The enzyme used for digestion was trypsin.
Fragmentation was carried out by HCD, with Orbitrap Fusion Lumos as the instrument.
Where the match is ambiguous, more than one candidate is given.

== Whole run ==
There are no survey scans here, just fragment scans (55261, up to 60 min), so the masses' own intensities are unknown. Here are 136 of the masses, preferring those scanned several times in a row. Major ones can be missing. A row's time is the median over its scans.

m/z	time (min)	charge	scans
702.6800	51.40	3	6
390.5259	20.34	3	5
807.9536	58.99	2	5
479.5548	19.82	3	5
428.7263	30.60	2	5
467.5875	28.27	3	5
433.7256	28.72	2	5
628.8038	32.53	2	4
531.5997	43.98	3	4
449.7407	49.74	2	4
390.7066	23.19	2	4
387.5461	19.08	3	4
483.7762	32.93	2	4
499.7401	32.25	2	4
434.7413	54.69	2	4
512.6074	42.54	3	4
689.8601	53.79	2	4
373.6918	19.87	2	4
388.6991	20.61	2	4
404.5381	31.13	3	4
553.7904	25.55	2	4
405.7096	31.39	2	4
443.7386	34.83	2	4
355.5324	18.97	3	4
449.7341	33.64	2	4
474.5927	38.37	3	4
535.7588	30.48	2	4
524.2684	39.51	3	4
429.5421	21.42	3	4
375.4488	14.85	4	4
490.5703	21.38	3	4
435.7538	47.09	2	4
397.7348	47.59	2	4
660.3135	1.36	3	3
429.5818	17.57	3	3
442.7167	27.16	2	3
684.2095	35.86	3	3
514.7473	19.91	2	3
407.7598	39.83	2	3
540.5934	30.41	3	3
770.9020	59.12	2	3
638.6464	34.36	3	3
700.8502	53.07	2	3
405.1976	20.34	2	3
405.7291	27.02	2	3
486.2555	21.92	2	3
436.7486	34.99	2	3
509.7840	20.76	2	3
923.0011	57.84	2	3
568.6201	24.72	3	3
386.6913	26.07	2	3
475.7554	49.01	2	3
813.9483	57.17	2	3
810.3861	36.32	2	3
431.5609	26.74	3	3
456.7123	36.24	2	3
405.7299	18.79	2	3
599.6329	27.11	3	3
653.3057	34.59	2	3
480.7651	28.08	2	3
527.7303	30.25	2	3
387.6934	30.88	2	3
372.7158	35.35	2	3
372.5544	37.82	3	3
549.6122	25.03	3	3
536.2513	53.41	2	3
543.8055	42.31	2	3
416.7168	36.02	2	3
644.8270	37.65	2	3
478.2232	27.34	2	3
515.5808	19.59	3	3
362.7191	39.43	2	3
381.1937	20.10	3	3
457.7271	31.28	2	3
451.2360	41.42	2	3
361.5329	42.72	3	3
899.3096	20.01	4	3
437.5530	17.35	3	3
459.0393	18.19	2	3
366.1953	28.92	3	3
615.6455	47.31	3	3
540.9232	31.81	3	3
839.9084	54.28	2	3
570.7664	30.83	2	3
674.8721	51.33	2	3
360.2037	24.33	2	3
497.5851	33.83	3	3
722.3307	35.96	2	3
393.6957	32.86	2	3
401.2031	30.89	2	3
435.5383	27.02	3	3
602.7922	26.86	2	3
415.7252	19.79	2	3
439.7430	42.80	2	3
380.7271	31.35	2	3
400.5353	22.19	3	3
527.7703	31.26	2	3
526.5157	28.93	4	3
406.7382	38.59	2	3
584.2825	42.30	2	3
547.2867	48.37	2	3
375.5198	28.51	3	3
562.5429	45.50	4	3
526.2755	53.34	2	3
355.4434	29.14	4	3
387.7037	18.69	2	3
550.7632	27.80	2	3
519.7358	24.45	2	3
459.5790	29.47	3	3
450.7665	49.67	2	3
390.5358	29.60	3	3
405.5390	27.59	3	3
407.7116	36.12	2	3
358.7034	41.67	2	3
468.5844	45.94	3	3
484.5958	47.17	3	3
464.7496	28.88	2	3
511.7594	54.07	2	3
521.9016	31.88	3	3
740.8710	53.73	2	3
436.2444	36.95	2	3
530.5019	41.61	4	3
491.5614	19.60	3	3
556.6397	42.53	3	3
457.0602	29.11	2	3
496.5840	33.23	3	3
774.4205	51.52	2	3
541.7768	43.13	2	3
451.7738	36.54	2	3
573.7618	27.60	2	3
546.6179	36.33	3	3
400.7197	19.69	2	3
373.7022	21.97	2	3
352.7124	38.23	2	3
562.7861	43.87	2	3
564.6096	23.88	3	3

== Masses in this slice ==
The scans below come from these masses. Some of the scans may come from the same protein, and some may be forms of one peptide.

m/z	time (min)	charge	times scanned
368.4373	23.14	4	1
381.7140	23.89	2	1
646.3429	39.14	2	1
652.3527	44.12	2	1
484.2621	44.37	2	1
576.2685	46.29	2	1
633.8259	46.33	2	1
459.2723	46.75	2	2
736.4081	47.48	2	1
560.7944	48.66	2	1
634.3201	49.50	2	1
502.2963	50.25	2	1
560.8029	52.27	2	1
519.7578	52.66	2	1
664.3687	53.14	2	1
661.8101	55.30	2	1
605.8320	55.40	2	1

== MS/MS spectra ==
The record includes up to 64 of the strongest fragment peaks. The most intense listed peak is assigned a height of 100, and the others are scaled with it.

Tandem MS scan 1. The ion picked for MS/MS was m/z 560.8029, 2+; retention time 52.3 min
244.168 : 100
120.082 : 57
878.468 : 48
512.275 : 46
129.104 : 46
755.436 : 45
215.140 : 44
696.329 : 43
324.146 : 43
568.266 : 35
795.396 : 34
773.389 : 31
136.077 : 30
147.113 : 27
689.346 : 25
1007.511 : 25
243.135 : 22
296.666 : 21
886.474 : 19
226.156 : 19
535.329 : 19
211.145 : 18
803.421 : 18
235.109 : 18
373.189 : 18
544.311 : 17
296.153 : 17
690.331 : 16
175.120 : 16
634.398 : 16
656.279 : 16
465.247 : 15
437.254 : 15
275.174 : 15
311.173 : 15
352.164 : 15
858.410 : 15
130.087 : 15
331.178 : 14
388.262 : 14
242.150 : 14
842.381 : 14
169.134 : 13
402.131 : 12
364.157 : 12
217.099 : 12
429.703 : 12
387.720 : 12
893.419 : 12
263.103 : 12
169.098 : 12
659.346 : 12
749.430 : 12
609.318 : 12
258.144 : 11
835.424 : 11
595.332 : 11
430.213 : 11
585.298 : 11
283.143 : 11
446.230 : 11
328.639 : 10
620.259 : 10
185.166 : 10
Fragment matches:
m/z 120.08: immonium F
m/z 129.10: y1-H2O
m/z 130.09: y1-NH3
m/z 147.11: y1
m/z 215.14: a2
m/z 243.14: b2
m/z 258.14: y2-NH3
m/z 275.17: y2
m/z 388.26: y3
m/z 535.33: y4
m/z 568.27: b5-H2O
m/z 634.40: y5
m/z 749.43: y6
m/z 878.47: y7
m/z 1007.51: y8
Hits:
1. IEEDVFIQK, probability 99%

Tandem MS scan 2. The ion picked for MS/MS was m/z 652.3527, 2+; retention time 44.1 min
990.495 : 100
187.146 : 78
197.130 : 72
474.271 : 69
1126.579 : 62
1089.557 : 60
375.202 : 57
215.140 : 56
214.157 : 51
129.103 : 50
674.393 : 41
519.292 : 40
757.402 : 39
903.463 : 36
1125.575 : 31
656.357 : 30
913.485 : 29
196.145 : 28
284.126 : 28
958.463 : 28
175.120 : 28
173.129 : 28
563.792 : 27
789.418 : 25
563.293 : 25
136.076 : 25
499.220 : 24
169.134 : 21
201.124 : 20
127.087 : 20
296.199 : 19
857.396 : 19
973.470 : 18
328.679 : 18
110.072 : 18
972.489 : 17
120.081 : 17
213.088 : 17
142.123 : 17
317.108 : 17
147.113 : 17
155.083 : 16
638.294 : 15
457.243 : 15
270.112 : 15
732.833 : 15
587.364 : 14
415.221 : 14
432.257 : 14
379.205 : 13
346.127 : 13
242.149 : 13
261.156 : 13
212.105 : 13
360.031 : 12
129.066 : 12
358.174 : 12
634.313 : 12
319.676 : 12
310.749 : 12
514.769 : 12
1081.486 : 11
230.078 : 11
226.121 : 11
Fragment matches:
m/z 129.10: y1-H2O
m/z 147.11: y1
m/z 173.13: int TV-CO
m/z 187.15: a2
m/z 197.13: b2-H2O
m/z 201.12: int TV
m/z 215.14: b2
m/z 230.08: int ND
m/z 261.16: y2
m/z 296.20: b3-H2O
m/z 358.17: y3-NH3
m/z 375.20: y3
m/z 415.22: int DSIV
m/z 457.24: y4-NH3
m/z 474.27: y4
m/z 587.36: y5
m/z 674.39: y6
m/z 789.42: y7
m/z 903.46: y8
m/z 972.49: y9-H2O
m/z 973.47: y9-NH3
m/z 990.50: y9
m/z 1089.56: y10
Hits:
1. LTVSNDSIVNNK, probability 99%
Probably mixed in: QIGPGESC(cam)PDGVTHSISGR, 3+, precursor 651.98. Ions: y1 175.12, y4 432.26, y5 519.29, y6 656.36, y7 757.40, y11 1125.58

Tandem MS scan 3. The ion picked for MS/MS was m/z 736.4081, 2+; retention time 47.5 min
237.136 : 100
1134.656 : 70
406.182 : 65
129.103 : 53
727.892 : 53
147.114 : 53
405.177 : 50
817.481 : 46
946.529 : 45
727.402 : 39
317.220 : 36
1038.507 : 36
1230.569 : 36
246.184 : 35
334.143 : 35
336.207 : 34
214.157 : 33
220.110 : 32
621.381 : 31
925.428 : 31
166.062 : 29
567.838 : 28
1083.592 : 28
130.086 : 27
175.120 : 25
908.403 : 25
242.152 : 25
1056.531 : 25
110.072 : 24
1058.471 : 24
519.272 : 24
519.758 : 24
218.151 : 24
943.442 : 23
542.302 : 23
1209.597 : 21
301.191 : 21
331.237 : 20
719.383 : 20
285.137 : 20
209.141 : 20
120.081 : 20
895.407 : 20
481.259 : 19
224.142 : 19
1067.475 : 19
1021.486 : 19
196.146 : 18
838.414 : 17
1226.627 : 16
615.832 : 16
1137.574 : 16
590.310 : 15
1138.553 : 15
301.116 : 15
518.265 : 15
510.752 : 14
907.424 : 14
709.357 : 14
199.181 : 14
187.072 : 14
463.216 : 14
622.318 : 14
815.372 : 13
Fragment matches:
m/z 110.07: immonium H
m/z 120.08: immonium F
m/z 129.10: y1-H2O
m/z 130.09: y1-NH3
m/z 147.11: y1
m/z 187.07: int EG
m/z 214.16: a2
m/z 224.14: b2-H2O
m/z 242.15: b2
m/z 246.18: y2
m/z 285.14: int FH
m/z 317.22: y3
m/z 463.22: b9-H2O++
m/z 519.76: b10-H2O++
m/z 542.30: y11++
m/z 615.83: y12++
m/z 727.40: parent-H2O++
m/z 727.89: parent-NH3++
m/z 817.48: y9
m/z 925.43: b9-H2O
m/z 943.44: b9
m/z 946.53: y10
m/z 1038.51: b10-H2O
m/z 1056.53: b10
m/z 1083.59: y11
m/z 1137.57: b11-H2O
m/z 1138.55: b11-NH3
m/z 1209.60: b12-NH3
m/z 1226.63: b12
Hits:
1. QIFHEGGSSIVAVK, probability 99%

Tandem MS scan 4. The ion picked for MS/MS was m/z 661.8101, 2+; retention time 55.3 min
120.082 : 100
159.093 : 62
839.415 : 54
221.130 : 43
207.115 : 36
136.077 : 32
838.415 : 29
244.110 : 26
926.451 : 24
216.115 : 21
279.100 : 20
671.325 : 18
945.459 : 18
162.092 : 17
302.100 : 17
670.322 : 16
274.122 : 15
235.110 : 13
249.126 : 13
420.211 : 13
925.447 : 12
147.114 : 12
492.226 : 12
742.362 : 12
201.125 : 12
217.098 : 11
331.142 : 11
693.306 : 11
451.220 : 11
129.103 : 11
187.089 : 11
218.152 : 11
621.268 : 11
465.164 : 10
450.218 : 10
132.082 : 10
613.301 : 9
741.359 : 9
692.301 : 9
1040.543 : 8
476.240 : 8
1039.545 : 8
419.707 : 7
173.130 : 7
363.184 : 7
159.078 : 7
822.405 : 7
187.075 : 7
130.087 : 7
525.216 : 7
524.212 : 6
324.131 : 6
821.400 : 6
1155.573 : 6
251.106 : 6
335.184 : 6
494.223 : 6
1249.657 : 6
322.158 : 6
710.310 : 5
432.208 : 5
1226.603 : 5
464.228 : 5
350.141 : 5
Fragment matches:
m/z 120.08: immonium F
m/z 129.10: y1-H2O
m/z 130.09: y1-NH3
m/z 136.08: immonium Y
m/z 147.11: y1
m/z 221.13: a2
m/z 249.13: b2
m/z 945.46: y7
Hits:
1. TFEPNNYFYK, probability 90%

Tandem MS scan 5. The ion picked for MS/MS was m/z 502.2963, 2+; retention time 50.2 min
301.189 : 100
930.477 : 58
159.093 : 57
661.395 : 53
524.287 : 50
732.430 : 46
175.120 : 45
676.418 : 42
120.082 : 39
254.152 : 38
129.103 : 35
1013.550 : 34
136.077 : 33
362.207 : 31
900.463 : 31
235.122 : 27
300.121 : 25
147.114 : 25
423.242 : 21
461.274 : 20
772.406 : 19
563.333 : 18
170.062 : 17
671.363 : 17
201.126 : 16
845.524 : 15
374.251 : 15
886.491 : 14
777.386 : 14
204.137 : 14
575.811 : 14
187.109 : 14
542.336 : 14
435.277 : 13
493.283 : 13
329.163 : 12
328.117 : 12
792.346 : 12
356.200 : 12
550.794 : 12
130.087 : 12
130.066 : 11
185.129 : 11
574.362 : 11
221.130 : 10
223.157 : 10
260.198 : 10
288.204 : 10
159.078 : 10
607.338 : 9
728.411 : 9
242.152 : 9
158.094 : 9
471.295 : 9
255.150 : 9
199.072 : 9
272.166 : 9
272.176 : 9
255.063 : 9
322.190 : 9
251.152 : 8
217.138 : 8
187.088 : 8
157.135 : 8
Fragment matches:
m/z 129.10: y1-H2O
m/z 130.09: y1-NH3
m/z 147.11: y1
m/z 159.08: b2
m/z 254.15: b3-H2O
m/z 272.17: b3
m/z 362.21: y3
m/z 461.27: y4
m/z 574.36: y5
m/z 661.40: y6
m/z 732.43: y7
m/z 845.52: y8
Hits:
1. GTLASLVSQK, probability 99%
Probably mixed in: GSNPHLQTFTFTR, 3+, precursor 502.59. Ions: y1 175.12, y3 423.24, y4 524.29, y6 772.41, y7 900.46, y8 1013.55

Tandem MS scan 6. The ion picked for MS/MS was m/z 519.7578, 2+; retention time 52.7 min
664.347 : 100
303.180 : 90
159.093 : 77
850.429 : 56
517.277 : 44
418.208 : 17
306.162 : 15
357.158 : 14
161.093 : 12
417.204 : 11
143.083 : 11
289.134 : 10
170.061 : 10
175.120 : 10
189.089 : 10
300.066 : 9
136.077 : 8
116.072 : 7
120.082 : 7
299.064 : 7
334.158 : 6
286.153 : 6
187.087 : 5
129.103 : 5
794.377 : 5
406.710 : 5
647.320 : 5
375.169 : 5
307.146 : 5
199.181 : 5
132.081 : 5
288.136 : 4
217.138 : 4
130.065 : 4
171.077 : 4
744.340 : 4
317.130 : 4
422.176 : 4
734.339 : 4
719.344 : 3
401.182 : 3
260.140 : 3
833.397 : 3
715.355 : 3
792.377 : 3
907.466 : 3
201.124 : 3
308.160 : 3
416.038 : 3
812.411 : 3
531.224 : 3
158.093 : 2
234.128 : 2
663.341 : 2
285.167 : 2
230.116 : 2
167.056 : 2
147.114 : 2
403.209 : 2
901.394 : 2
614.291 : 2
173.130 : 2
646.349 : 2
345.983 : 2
Fragment matches:
m/z 120.08: immonium F
m/z 158.09: y1-NH3
m/z 159.09: immonium W
m/z 161.09: a2
m/z 171.08: b2-H2O
m/z 175.12: y1
m/z 189.09: b2
m/z 260.14: int TW-CO
m/z 285.17: y2-H2O
m/z 286.15: y2-NH3
m/z 288.14: int TW
m/z 303.18: y2
m/z 306.16: int WF-CO
m/z 334.16: int WF
m/z 357.16: b3-H2O
m/z 375.17: b3
m/z 401.18: y3-NH3
m/z 417.20: y6-NH3++
m/z 418.21: y3
m/z 517.28: y4
m/z 647.32: y5-NH3
m/z 664.35: y5
m/z 833.40: y6-NH3
m/z 850.43: y6
Hits:
1. STWFVDQR, probability 99%

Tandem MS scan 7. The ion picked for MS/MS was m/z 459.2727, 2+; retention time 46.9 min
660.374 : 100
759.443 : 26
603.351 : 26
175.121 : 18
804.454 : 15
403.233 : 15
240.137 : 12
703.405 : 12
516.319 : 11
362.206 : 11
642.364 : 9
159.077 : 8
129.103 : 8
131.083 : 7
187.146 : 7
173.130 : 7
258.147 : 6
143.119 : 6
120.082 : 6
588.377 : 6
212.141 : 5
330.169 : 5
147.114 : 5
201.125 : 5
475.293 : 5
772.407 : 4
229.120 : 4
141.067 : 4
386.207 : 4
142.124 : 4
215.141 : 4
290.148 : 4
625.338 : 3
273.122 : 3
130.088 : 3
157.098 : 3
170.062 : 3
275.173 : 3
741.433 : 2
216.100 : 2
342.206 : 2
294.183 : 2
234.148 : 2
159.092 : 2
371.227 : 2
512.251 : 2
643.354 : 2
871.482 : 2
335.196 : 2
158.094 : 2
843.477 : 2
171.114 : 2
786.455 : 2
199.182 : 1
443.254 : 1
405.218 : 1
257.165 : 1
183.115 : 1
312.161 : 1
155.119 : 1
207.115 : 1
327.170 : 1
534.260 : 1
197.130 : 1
Fragment matches:
m/z 129.10: y1-H2O
m/z 130.09: y1-NH3
m/z 147.11: y1
m/z 187.15: a2
m/z 197.13: b2-H2O
m/z 215.14: b2
m/z 257.17: y2-H2O
m/z 258.15: y2-NH3
m/z 275.17: y2
m/z 312.16: b3-H2O
m/z 330.17: b3
m/z 342.21: int DLL
m/z 362.21: y3
m/z 443.25: b4
m/z 475.29: y4
m/z 588.38: y5
m/z 703.41: y6
m/z 804.45: y7
Hits:
1. ITDLLSQK, probability 99%

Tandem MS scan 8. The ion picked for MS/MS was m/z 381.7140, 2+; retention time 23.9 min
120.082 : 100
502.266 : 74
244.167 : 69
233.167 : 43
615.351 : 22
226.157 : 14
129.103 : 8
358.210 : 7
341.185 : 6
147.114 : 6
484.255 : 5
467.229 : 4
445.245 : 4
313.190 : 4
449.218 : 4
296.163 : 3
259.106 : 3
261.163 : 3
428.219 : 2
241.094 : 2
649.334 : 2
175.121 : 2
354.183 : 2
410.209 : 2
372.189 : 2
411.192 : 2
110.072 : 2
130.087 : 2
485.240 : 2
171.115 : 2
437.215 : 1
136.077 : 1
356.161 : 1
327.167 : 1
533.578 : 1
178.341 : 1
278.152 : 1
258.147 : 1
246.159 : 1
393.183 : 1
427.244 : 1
Fragment matches:
m/z 120.08: immonium F
m/z 129.10: y1-H2O
m/z 130.09: y1-NH3
m/z 147.11: y1
m/z 171.12: int LG
m/z 226.16: y2-H2O
m/z 233.17: a2
m/z 241.09: int GSN-H2O
m/z 244.17: y2
m/z 258.15: int LGS
m/z 259.11: int GSN
m/z 261.16: b2
m/z 341.19: y3-NH3
m/z 356.16: int GSNP
m/z 358.21: y3
m/z 372.19: int LGSN
m/z 428.22: y4-NH3
m/z 445.25: y4
m/z 484.26: y5-H2O
m/z 485.24: y5-NH3
m/z 502.27: y5
m/z 615.35: y6
Hits:
1. FLGSNPK, probability 99%

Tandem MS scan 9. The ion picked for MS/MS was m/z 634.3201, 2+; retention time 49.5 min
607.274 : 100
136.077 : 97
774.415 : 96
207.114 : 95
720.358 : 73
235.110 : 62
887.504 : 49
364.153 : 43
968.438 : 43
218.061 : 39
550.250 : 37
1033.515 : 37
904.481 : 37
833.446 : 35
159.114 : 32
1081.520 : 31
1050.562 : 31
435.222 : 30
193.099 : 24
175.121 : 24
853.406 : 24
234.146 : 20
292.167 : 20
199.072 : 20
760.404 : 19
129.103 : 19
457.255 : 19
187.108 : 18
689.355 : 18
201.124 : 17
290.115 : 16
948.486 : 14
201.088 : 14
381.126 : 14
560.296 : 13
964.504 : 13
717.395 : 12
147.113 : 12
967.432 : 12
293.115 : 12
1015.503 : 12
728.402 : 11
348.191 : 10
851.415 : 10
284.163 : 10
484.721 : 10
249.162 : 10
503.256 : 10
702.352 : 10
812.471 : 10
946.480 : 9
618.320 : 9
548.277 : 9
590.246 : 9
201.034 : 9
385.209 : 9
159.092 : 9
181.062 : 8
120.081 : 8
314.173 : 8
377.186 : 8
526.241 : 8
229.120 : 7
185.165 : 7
Fragment matches:
m/z 129.10: y1-H2O
m/z 136.08: immonium Y
m/z 147.11: y1
m/z 201.09: int EA
m/z 207.11: a2
m/z 234.15: y2
m/z 235.11: b2
m/z 293.12: int YE
m/z 314.17: int EAL
m/z 348.19: y3
m/z 364.15: b3
m/z 435.22: y4
m/z 548.28: b5
m/z 550.25: y5
m/z 590.25: y6-NH3
m/z 607.27: y6
m/z 702.35: y7-H2O
m/z 720.36: y7
m/z 833.45: y8
m/z 904.48: y9
m/z 1015.50: y10-H2O
m/z 1033.52: y10
Hits:
1. AYEALLGN(deam)SNSK, probability 95%

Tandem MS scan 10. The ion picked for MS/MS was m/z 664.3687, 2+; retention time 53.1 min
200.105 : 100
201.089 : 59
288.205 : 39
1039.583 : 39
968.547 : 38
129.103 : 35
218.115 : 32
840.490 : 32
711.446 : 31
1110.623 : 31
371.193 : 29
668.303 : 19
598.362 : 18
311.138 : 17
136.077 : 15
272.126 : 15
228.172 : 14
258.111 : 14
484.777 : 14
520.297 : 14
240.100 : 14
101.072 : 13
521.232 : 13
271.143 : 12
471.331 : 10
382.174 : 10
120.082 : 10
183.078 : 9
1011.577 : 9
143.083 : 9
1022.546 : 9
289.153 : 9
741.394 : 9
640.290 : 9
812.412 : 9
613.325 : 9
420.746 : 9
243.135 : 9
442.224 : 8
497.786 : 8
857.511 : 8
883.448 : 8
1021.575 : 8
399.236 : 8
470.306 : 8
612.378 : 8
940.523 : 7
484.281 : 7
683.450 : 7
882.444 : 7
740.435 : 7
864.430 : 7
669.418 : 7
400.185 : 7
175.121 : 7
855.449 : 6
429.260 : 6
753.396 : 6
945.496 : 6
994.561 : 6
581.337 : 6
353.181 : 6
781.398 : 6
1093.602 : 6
Fragment matches:
m/z 101.07: immonium Q
m/z 143.08: int AA
m/z 200.11: y2-H2O
m/z 201.09: y2-NH3
m/z 218.12: y2
m/z 228.17: b2
m/z 240.10: int EQ-H2O
m/z 243.14: int LE
m/z 258.11: int EQ
m/z 271.14: y3-H2O
m/z 272.13: y3-NH3
m/z 289.15: y3
m/z 371.19: int LEQ
m/z 400.19: int EQAA
m/z 420.75: b7++
m/z 470.31: b4
m/z 484.28: int LEQI
m/z 484.78: b8++
m/z 520.30: b9++
m/z 581.34: b5-NH3
m/z 598.36: b5
m/z 683.45: a6
m/z 711.45: b6
m/z 840.49: b7
m/z 968.55: b8
m/z 1021.58: b9-H2O
m/z 1039.58: b9
m/z 1093.60: b10-NH3
m/z 1110.62: b10
Hits:
1. VKLEQIEQAAQA, probability 99%

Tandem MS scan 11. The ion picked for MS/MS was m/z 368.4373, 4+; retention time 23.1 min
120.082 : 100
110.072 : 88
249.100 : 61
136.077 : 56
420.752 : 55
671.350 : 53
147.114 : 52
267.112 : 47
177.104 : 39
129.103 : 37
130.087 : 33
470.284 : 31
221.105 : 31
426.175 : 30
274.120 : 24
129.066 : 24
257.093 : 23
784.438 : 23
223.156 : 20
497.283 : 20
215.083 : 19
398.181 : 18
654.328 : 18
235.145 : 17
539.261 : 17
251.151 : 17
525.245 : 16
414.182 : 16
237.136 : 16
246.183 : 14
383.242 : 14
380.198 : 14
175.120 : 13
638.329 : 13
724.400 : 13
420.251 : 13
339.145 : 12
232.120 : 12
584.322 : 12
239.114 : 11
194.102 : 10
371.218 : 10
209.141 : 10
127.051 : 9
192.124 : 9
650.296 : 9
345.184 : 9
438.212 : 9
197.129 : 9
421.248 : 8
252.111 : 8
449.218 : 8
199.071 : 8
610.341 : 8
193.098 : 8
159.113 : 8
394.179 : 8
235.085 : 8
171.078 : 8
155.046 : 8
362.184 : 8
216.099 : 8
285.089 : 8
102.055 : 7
Fragment matches:
m/z 102.06: immonium E
m/z 110.07: immonium H
m/z 120.08: immonium F
m/z 129.10: y1-H2O
m/z 130.09: y1-NH3
m/z 147.11: y1
m/z 192.12: y3++
m/z 199.07: b2-NH3
m/z 216.10: b2
m/z 246.18: y2
m/z 339.15: int SNH
m/z 362.18: int EHI-H2O
m/z 380.20: int EHI
m/z 383.24: y3
m/z 414.18: int FEH
m/z 426.18: int SSNH
m/z 438.21: int SNHV
m/z 497.28: y4
m/z 584.32: y5
m/z 654.33: y6-NH3
m/z 671.35: y6
m/z 784.44: y7
Hits:
1. TNGFEHISSNHVK picked at isotope +1, probability 99%

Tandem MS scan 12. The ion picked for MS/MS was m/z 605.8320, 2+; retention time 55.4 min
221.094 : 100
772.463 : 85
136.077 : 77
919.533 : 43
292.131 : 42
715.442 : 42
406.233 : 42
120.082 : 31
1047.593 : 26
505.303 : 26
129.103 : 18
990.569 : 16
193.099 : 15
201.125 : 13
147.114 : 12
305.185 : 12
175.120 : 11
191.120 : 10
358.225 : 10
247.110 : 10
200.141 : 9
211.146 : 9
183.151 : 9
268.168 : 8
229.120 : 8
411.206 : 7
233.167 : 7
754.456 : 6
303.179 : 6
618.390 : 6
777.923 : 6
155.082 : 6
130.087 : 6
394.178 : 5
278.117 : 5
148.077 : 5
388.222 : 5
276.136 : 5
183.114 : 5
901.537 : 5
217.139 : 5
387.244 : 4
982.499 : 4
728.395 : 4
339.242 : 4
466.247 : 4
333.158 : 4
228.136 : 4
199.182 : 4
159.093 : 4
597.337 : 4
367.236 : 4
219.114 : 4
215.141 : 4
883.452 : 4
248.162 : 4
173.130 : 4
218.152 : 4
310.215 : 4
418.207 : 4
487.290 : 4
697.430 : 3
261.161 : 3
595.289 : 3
Fragment matches:
m/z 120.08: immonium F
m/z 129.10: y1-H2O
m/z 130.09: y1-NH3
m/z 136.08: immonium Y
m/z 147.11: y1
m/z 155.08: int GP
m/z 173.13: int VT-CO
m/z 183.11: int VT-H2O
m/z 183.15: int PI-CO
m/z 191.12: int AF-CO
m/z 193.10: a2
m/z 201.13: int VT
m/z 211.15: int PI
m/z 219.11: int AF
m/z 221.09: b2
m/z 248.16: y2
m/z 268.17: int GPI
m/z 276.14: int GAF
m/z 292.13: b3
m/z 305.19: y3
m/z 310.22: int PIV
m/z 333.16: int GAFG
m/z 358.23: y7++
m/z 367.24: int GPIV
m/z 388.22: y4-H2O
m/z 406.23: y4
m/z 487.29: y5-H2O
m/z 505.30: y5
m/z 618.39: y6
m/z 697.43: y7-H2O
m/z 715.44: y7
m/z 754.46: y8-H2O
m/z 772.46: y8
m/z 919.53: y9
m/z 990.57: y10
m/z 1047.59: y11
Hits:
1. YGAFGPIVTGTK, probability 99%

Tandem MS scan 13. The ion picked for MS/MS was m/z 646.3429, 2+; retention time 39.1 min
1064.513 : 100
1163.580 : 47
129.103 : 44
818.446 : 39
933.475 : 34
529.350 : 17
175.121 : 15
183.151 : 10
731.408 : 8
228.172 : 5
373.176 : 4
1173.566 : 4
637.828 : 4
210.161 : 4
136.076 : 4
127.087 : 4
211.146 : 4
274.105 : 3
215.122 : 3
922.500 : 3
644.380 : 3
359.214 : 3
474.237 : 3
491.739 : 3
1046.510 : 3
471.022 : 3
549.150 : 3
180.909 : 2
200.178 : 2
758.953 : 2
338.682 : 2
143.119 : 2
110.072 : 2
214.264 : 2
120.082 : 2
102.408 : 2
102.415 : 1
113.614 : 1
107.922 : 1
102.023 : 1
Fragment matches:
m/z 175.12: y1
m/z 200.18: a2
m/z 210.16: b2-H2O
m/z 211.15: b2-NH3
m/z 228.17: b2
m/z 359.21: b3
m/z 474.24: b4
m/z 529.35: y4
m/z 637.83: parent-NH3++
m/z 644.38: y5
m/z 731.41: y6
m/z 818.45: y7
m/z 933.48: y8
m/z 1046.51: y9-H2O
m/z 1064.51: y9
m/z 1163.58: y10
Hits:
1. KVMDSSDQLIR, probability 99%

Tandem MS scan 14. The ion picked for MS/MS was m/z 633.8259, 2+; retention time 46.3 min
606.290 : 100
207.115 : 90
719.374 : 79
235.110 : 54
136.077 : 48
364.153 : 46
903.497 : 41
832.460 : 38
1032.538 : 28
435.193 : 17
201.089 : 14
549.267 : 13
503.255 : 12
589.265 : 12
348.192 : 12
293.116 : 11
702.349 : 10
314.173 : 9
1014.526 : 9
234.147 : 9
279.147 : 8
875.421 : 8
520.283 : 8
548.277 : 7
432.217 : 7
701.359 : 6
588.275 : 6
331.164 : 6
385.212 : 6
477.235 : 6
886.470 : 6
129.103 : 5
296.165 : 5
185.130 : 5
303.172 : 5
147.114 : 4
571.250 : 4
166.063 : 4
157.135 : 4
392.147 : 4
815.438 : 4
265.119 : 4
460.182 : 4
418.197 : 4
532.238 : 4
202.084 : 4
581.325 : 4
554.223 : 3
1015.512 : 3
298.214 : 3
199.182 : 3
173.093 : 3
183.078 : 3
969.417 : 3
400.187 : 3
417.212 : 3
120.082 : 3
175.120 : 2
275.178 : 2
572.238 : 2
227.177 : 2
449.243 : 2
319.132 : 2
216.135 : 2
Compared with scan 9, this peptide measures about 0.99 Da lighter. The peaks in common include scan 9's b2, b3, b5, y1, y2 and y3. Shifted by that mass: scan 9's y5 to 549.27, y6 to 606.29, y7 to 719.37, y8 to 832.46, y9 to 903.50.
Fragment matches:
m/z 129.10: y1-H2O
m/z 136.08: immonium Y
m/z 147.11: y1
m/z 157.14: int AL-CO
m/z 173.09: int EA-CO
m/z 183.08: int EA-H2O
m/z 185.13: int AL
m/z 199.18: int LL-CO
m/z 201.09: int EA
m/z 202.08: int NS
m/z 207.12: a2
m/z 216.14: y2-H2O
m/z 227.18: int LL
m/z 234.15: y2
m/z 235.11: b2
m/z 265.12: int YE-CO
m/z 293.12: int YE
m/z 296.17: int EAL-H2O
m/z 298.21: int ALL
m/z 314.17: int EAL
m/z 331.16: y3-NH3
m/z 348.19: y3
m/z 364.15: b3
m/z 417.21: y4-H2O
m/z 418.20: y4-NH3
m/z 435.19: b4
m/z 477.24: int YEAL
m/z 520.28: a5
m/z 532.24: y5-NH3
m/z 548.28: b5
m/z 549.27: y5
m/z 588.28: y6-H2O
m/z 589.27: y6-NH3
m/z 606.29: y6
m/z 701.36: y7-H2O
m/z 702.35: y7-NH3
m/z 719.37: y7
m/z 815.44: y8-NH3
m/z 832.46: y8
m/z 886.47: y9-NH3
m/z 903.50: y9
m/z 1014.53: y10-H2O
m/z 1015.51: y10-NH3
m/z 1032.54: y10
Hits:
1. AYEALLGNSNSK, probability 99%

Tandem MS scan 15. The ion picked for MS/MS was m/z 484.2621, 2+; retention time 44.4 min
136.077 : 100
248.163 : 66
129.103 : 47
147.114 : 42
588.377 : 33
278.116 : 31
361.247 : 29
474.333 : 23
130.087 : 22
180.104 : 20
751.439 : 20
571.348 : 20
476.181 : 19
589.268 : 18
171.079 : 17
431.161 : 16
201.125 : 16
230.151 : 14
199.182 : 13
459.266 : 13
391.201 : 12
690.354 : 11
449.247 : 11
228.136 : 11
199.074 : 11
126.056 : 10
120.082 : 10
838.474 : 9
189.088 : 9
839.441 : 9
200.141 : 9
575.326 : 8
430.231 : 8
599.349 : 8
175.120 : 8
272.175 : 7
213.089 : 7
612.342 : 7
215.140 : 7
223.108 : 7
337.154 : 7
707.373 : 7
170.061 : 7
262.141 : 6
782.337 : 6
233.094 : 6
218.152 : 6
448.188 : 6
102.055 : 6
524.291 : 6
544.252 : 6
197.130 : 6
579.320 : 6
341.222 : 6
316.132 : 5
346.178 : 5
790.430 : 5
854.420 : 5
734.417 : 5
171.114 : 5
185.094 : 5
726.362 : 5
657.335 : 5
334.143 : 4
Fragment matches:
m/z 102.06: a1
m/z 129.10: y1-H2O
m/z 130.09: y1-NH3
m/z 136.08: immonium Y
m/z 147.11: y1
m/z 189.09: a2
m/z 197.13: int IT-H2O
m/z 199.07: b2-H2O
m/z 200.14: int NL-CO
m/z 215.14: int IT
m/z 228.14: int NL
m/z 230.15: y2-H2O
m/z 248.16: y2
m/z 278.12: int YN
m/z 341.22: int NLI
m/z 361.25: y3
m/z 391.20: int YNL
m/z 474.33: y4
m/z 476.18: b4-H2O
m/z 571.35: y5-NH3
m/z 588.38: y5
m/z 589.27: b5-H2O
m/z 734.42: y6-NH3
m/z 751.44: y6
m/z 838.47: y7
Hits:
1. ESYNLITK, probability 99%

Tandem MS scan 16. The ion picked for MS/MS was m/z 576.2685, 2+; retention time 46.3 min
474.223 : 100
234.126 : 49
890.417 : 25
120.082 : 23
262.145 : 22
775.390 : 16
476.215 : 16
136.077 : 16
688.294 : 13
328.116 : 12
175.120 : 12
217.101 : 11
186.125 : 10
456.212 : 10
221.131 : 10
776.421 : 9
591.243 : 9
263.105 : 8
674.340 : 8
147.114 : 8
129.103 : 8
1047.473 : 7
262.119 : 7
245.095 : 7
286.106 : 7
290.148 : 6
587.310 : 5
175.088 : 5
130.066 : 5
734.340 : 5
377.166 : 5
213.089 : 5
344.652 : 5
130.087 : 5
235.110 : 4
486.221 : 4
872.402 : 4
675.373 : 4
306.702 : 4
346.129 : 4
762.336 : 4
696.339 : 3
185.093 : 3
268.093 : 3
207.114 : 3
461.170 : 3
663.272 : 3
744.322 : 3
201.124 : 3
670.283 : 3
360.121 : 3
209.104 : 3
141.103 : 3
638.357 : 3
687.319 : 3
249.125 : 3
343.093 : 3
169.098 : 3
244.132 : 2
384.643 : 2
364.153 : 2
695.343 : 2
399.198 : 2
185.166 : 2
Fragment matches:
m/z 120.08: immonium F
m/z 129.10: y1-H2O
m/z 130.09: y1-NH3
m/z 147.11: y1
m/z 185.09: int PD-CO
m/z 201.12: int SI
m/z 213.09: int PD
m/z 234.13: a2
m/z 235.11: int FD-CO
m/z 244.13: y2-H2O
m/z 245.10: b2-NH3
m/z 262.12: b2
m/z 262.15: y2
m/z 263.11: int FD
m/z 328.12: int PDD
m/z 360.12: b3-NH3
m/z 364.15: int FDT
m/z 377.17: y3
m/z 456.21: y4-H2O
m/z 461.17: b4-NH3
m/z 474.22: y4
m/z 587.31: y5
m/z 674.34: y6
m/z 775.39: y7
m/z 872.40: y8-H2O
m/z 890.42: y8
Hits:
1. NFDTSIPDDK, probability 99%

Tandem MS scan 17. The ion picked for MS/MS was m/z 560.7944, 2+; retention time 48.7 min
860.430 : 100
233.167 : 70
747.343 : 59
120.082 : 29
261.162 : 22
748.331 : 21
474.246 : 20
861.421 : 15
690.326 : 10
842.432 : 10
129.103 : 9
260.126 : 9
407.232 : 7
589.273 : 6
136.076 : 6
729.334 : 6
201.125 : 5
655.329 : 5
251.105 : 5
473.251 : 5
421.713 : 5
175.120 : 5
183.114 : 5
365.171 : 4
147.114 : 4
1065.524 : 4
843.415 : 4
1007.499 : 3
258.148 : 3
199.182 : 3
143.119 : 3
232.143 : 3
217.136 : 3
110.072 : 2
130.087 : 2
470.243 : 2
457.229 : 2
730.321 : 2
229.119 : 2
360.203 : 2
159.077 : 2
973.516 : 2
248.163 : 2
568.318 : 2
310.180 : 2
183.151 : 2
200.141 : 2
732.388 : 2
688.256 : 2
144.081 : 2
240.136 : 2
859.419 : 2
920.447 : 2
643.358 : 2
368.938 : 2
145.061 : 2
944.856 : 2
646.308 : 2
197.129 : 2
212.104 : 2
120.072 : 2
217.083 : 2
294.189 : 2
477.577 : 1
Fragment matches:
m/z 120.08: immonium F
m/z 159.08: int GT
m/z 175.12: y1
m/z 217.08: int TD
m/z 232.14: y2
m/z 233.17: a2
m/z 261.16: b2
m/z 360.20: y3
m/z 365.17: y7-H2O++
m/z 421.71: y8-H2O++
m/z 474.25: y4
m/z 589.27: y5
m/z 690.33: y6
m/z 729.33: y7-H2O
m/z 730.32: y7-NH3
m/z 747.34: y7
m/z 860.43: y8
m/z 973.52: y9
Hits:
1. FILGTDNQGR, probability 99%

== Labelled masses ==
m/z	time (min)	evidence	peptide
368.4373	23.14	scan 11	TNGFEHISSNHVK picked at isotope +1
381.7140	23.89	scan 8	FLGSNPK
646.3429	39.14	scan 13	KVMDSSDQLIR
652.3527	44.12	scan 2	LTVSNDSIVNNK
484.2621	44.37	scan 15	ESYNLITK
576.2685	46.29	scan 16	NFDTSIPDDK
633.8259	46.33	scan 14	AYEALLGNSNSK
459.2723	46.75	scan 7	ITDLLSQK
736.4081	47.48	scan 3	QIFHEGGSSIVAVK
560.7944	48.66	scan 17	FILGTDNQGR
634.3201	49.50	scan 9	AYEALLGN(deam)SNSK
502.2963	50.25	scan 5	GTLASLVSQK
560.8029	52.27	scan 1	IEEDVFIQK
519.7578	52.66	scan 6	STWFVDQR
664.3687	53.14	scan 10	VKLEQIEQAAQA
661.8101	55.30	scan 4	TFEPNNYFYK
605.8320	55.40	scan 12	YGAFGPIVTGTK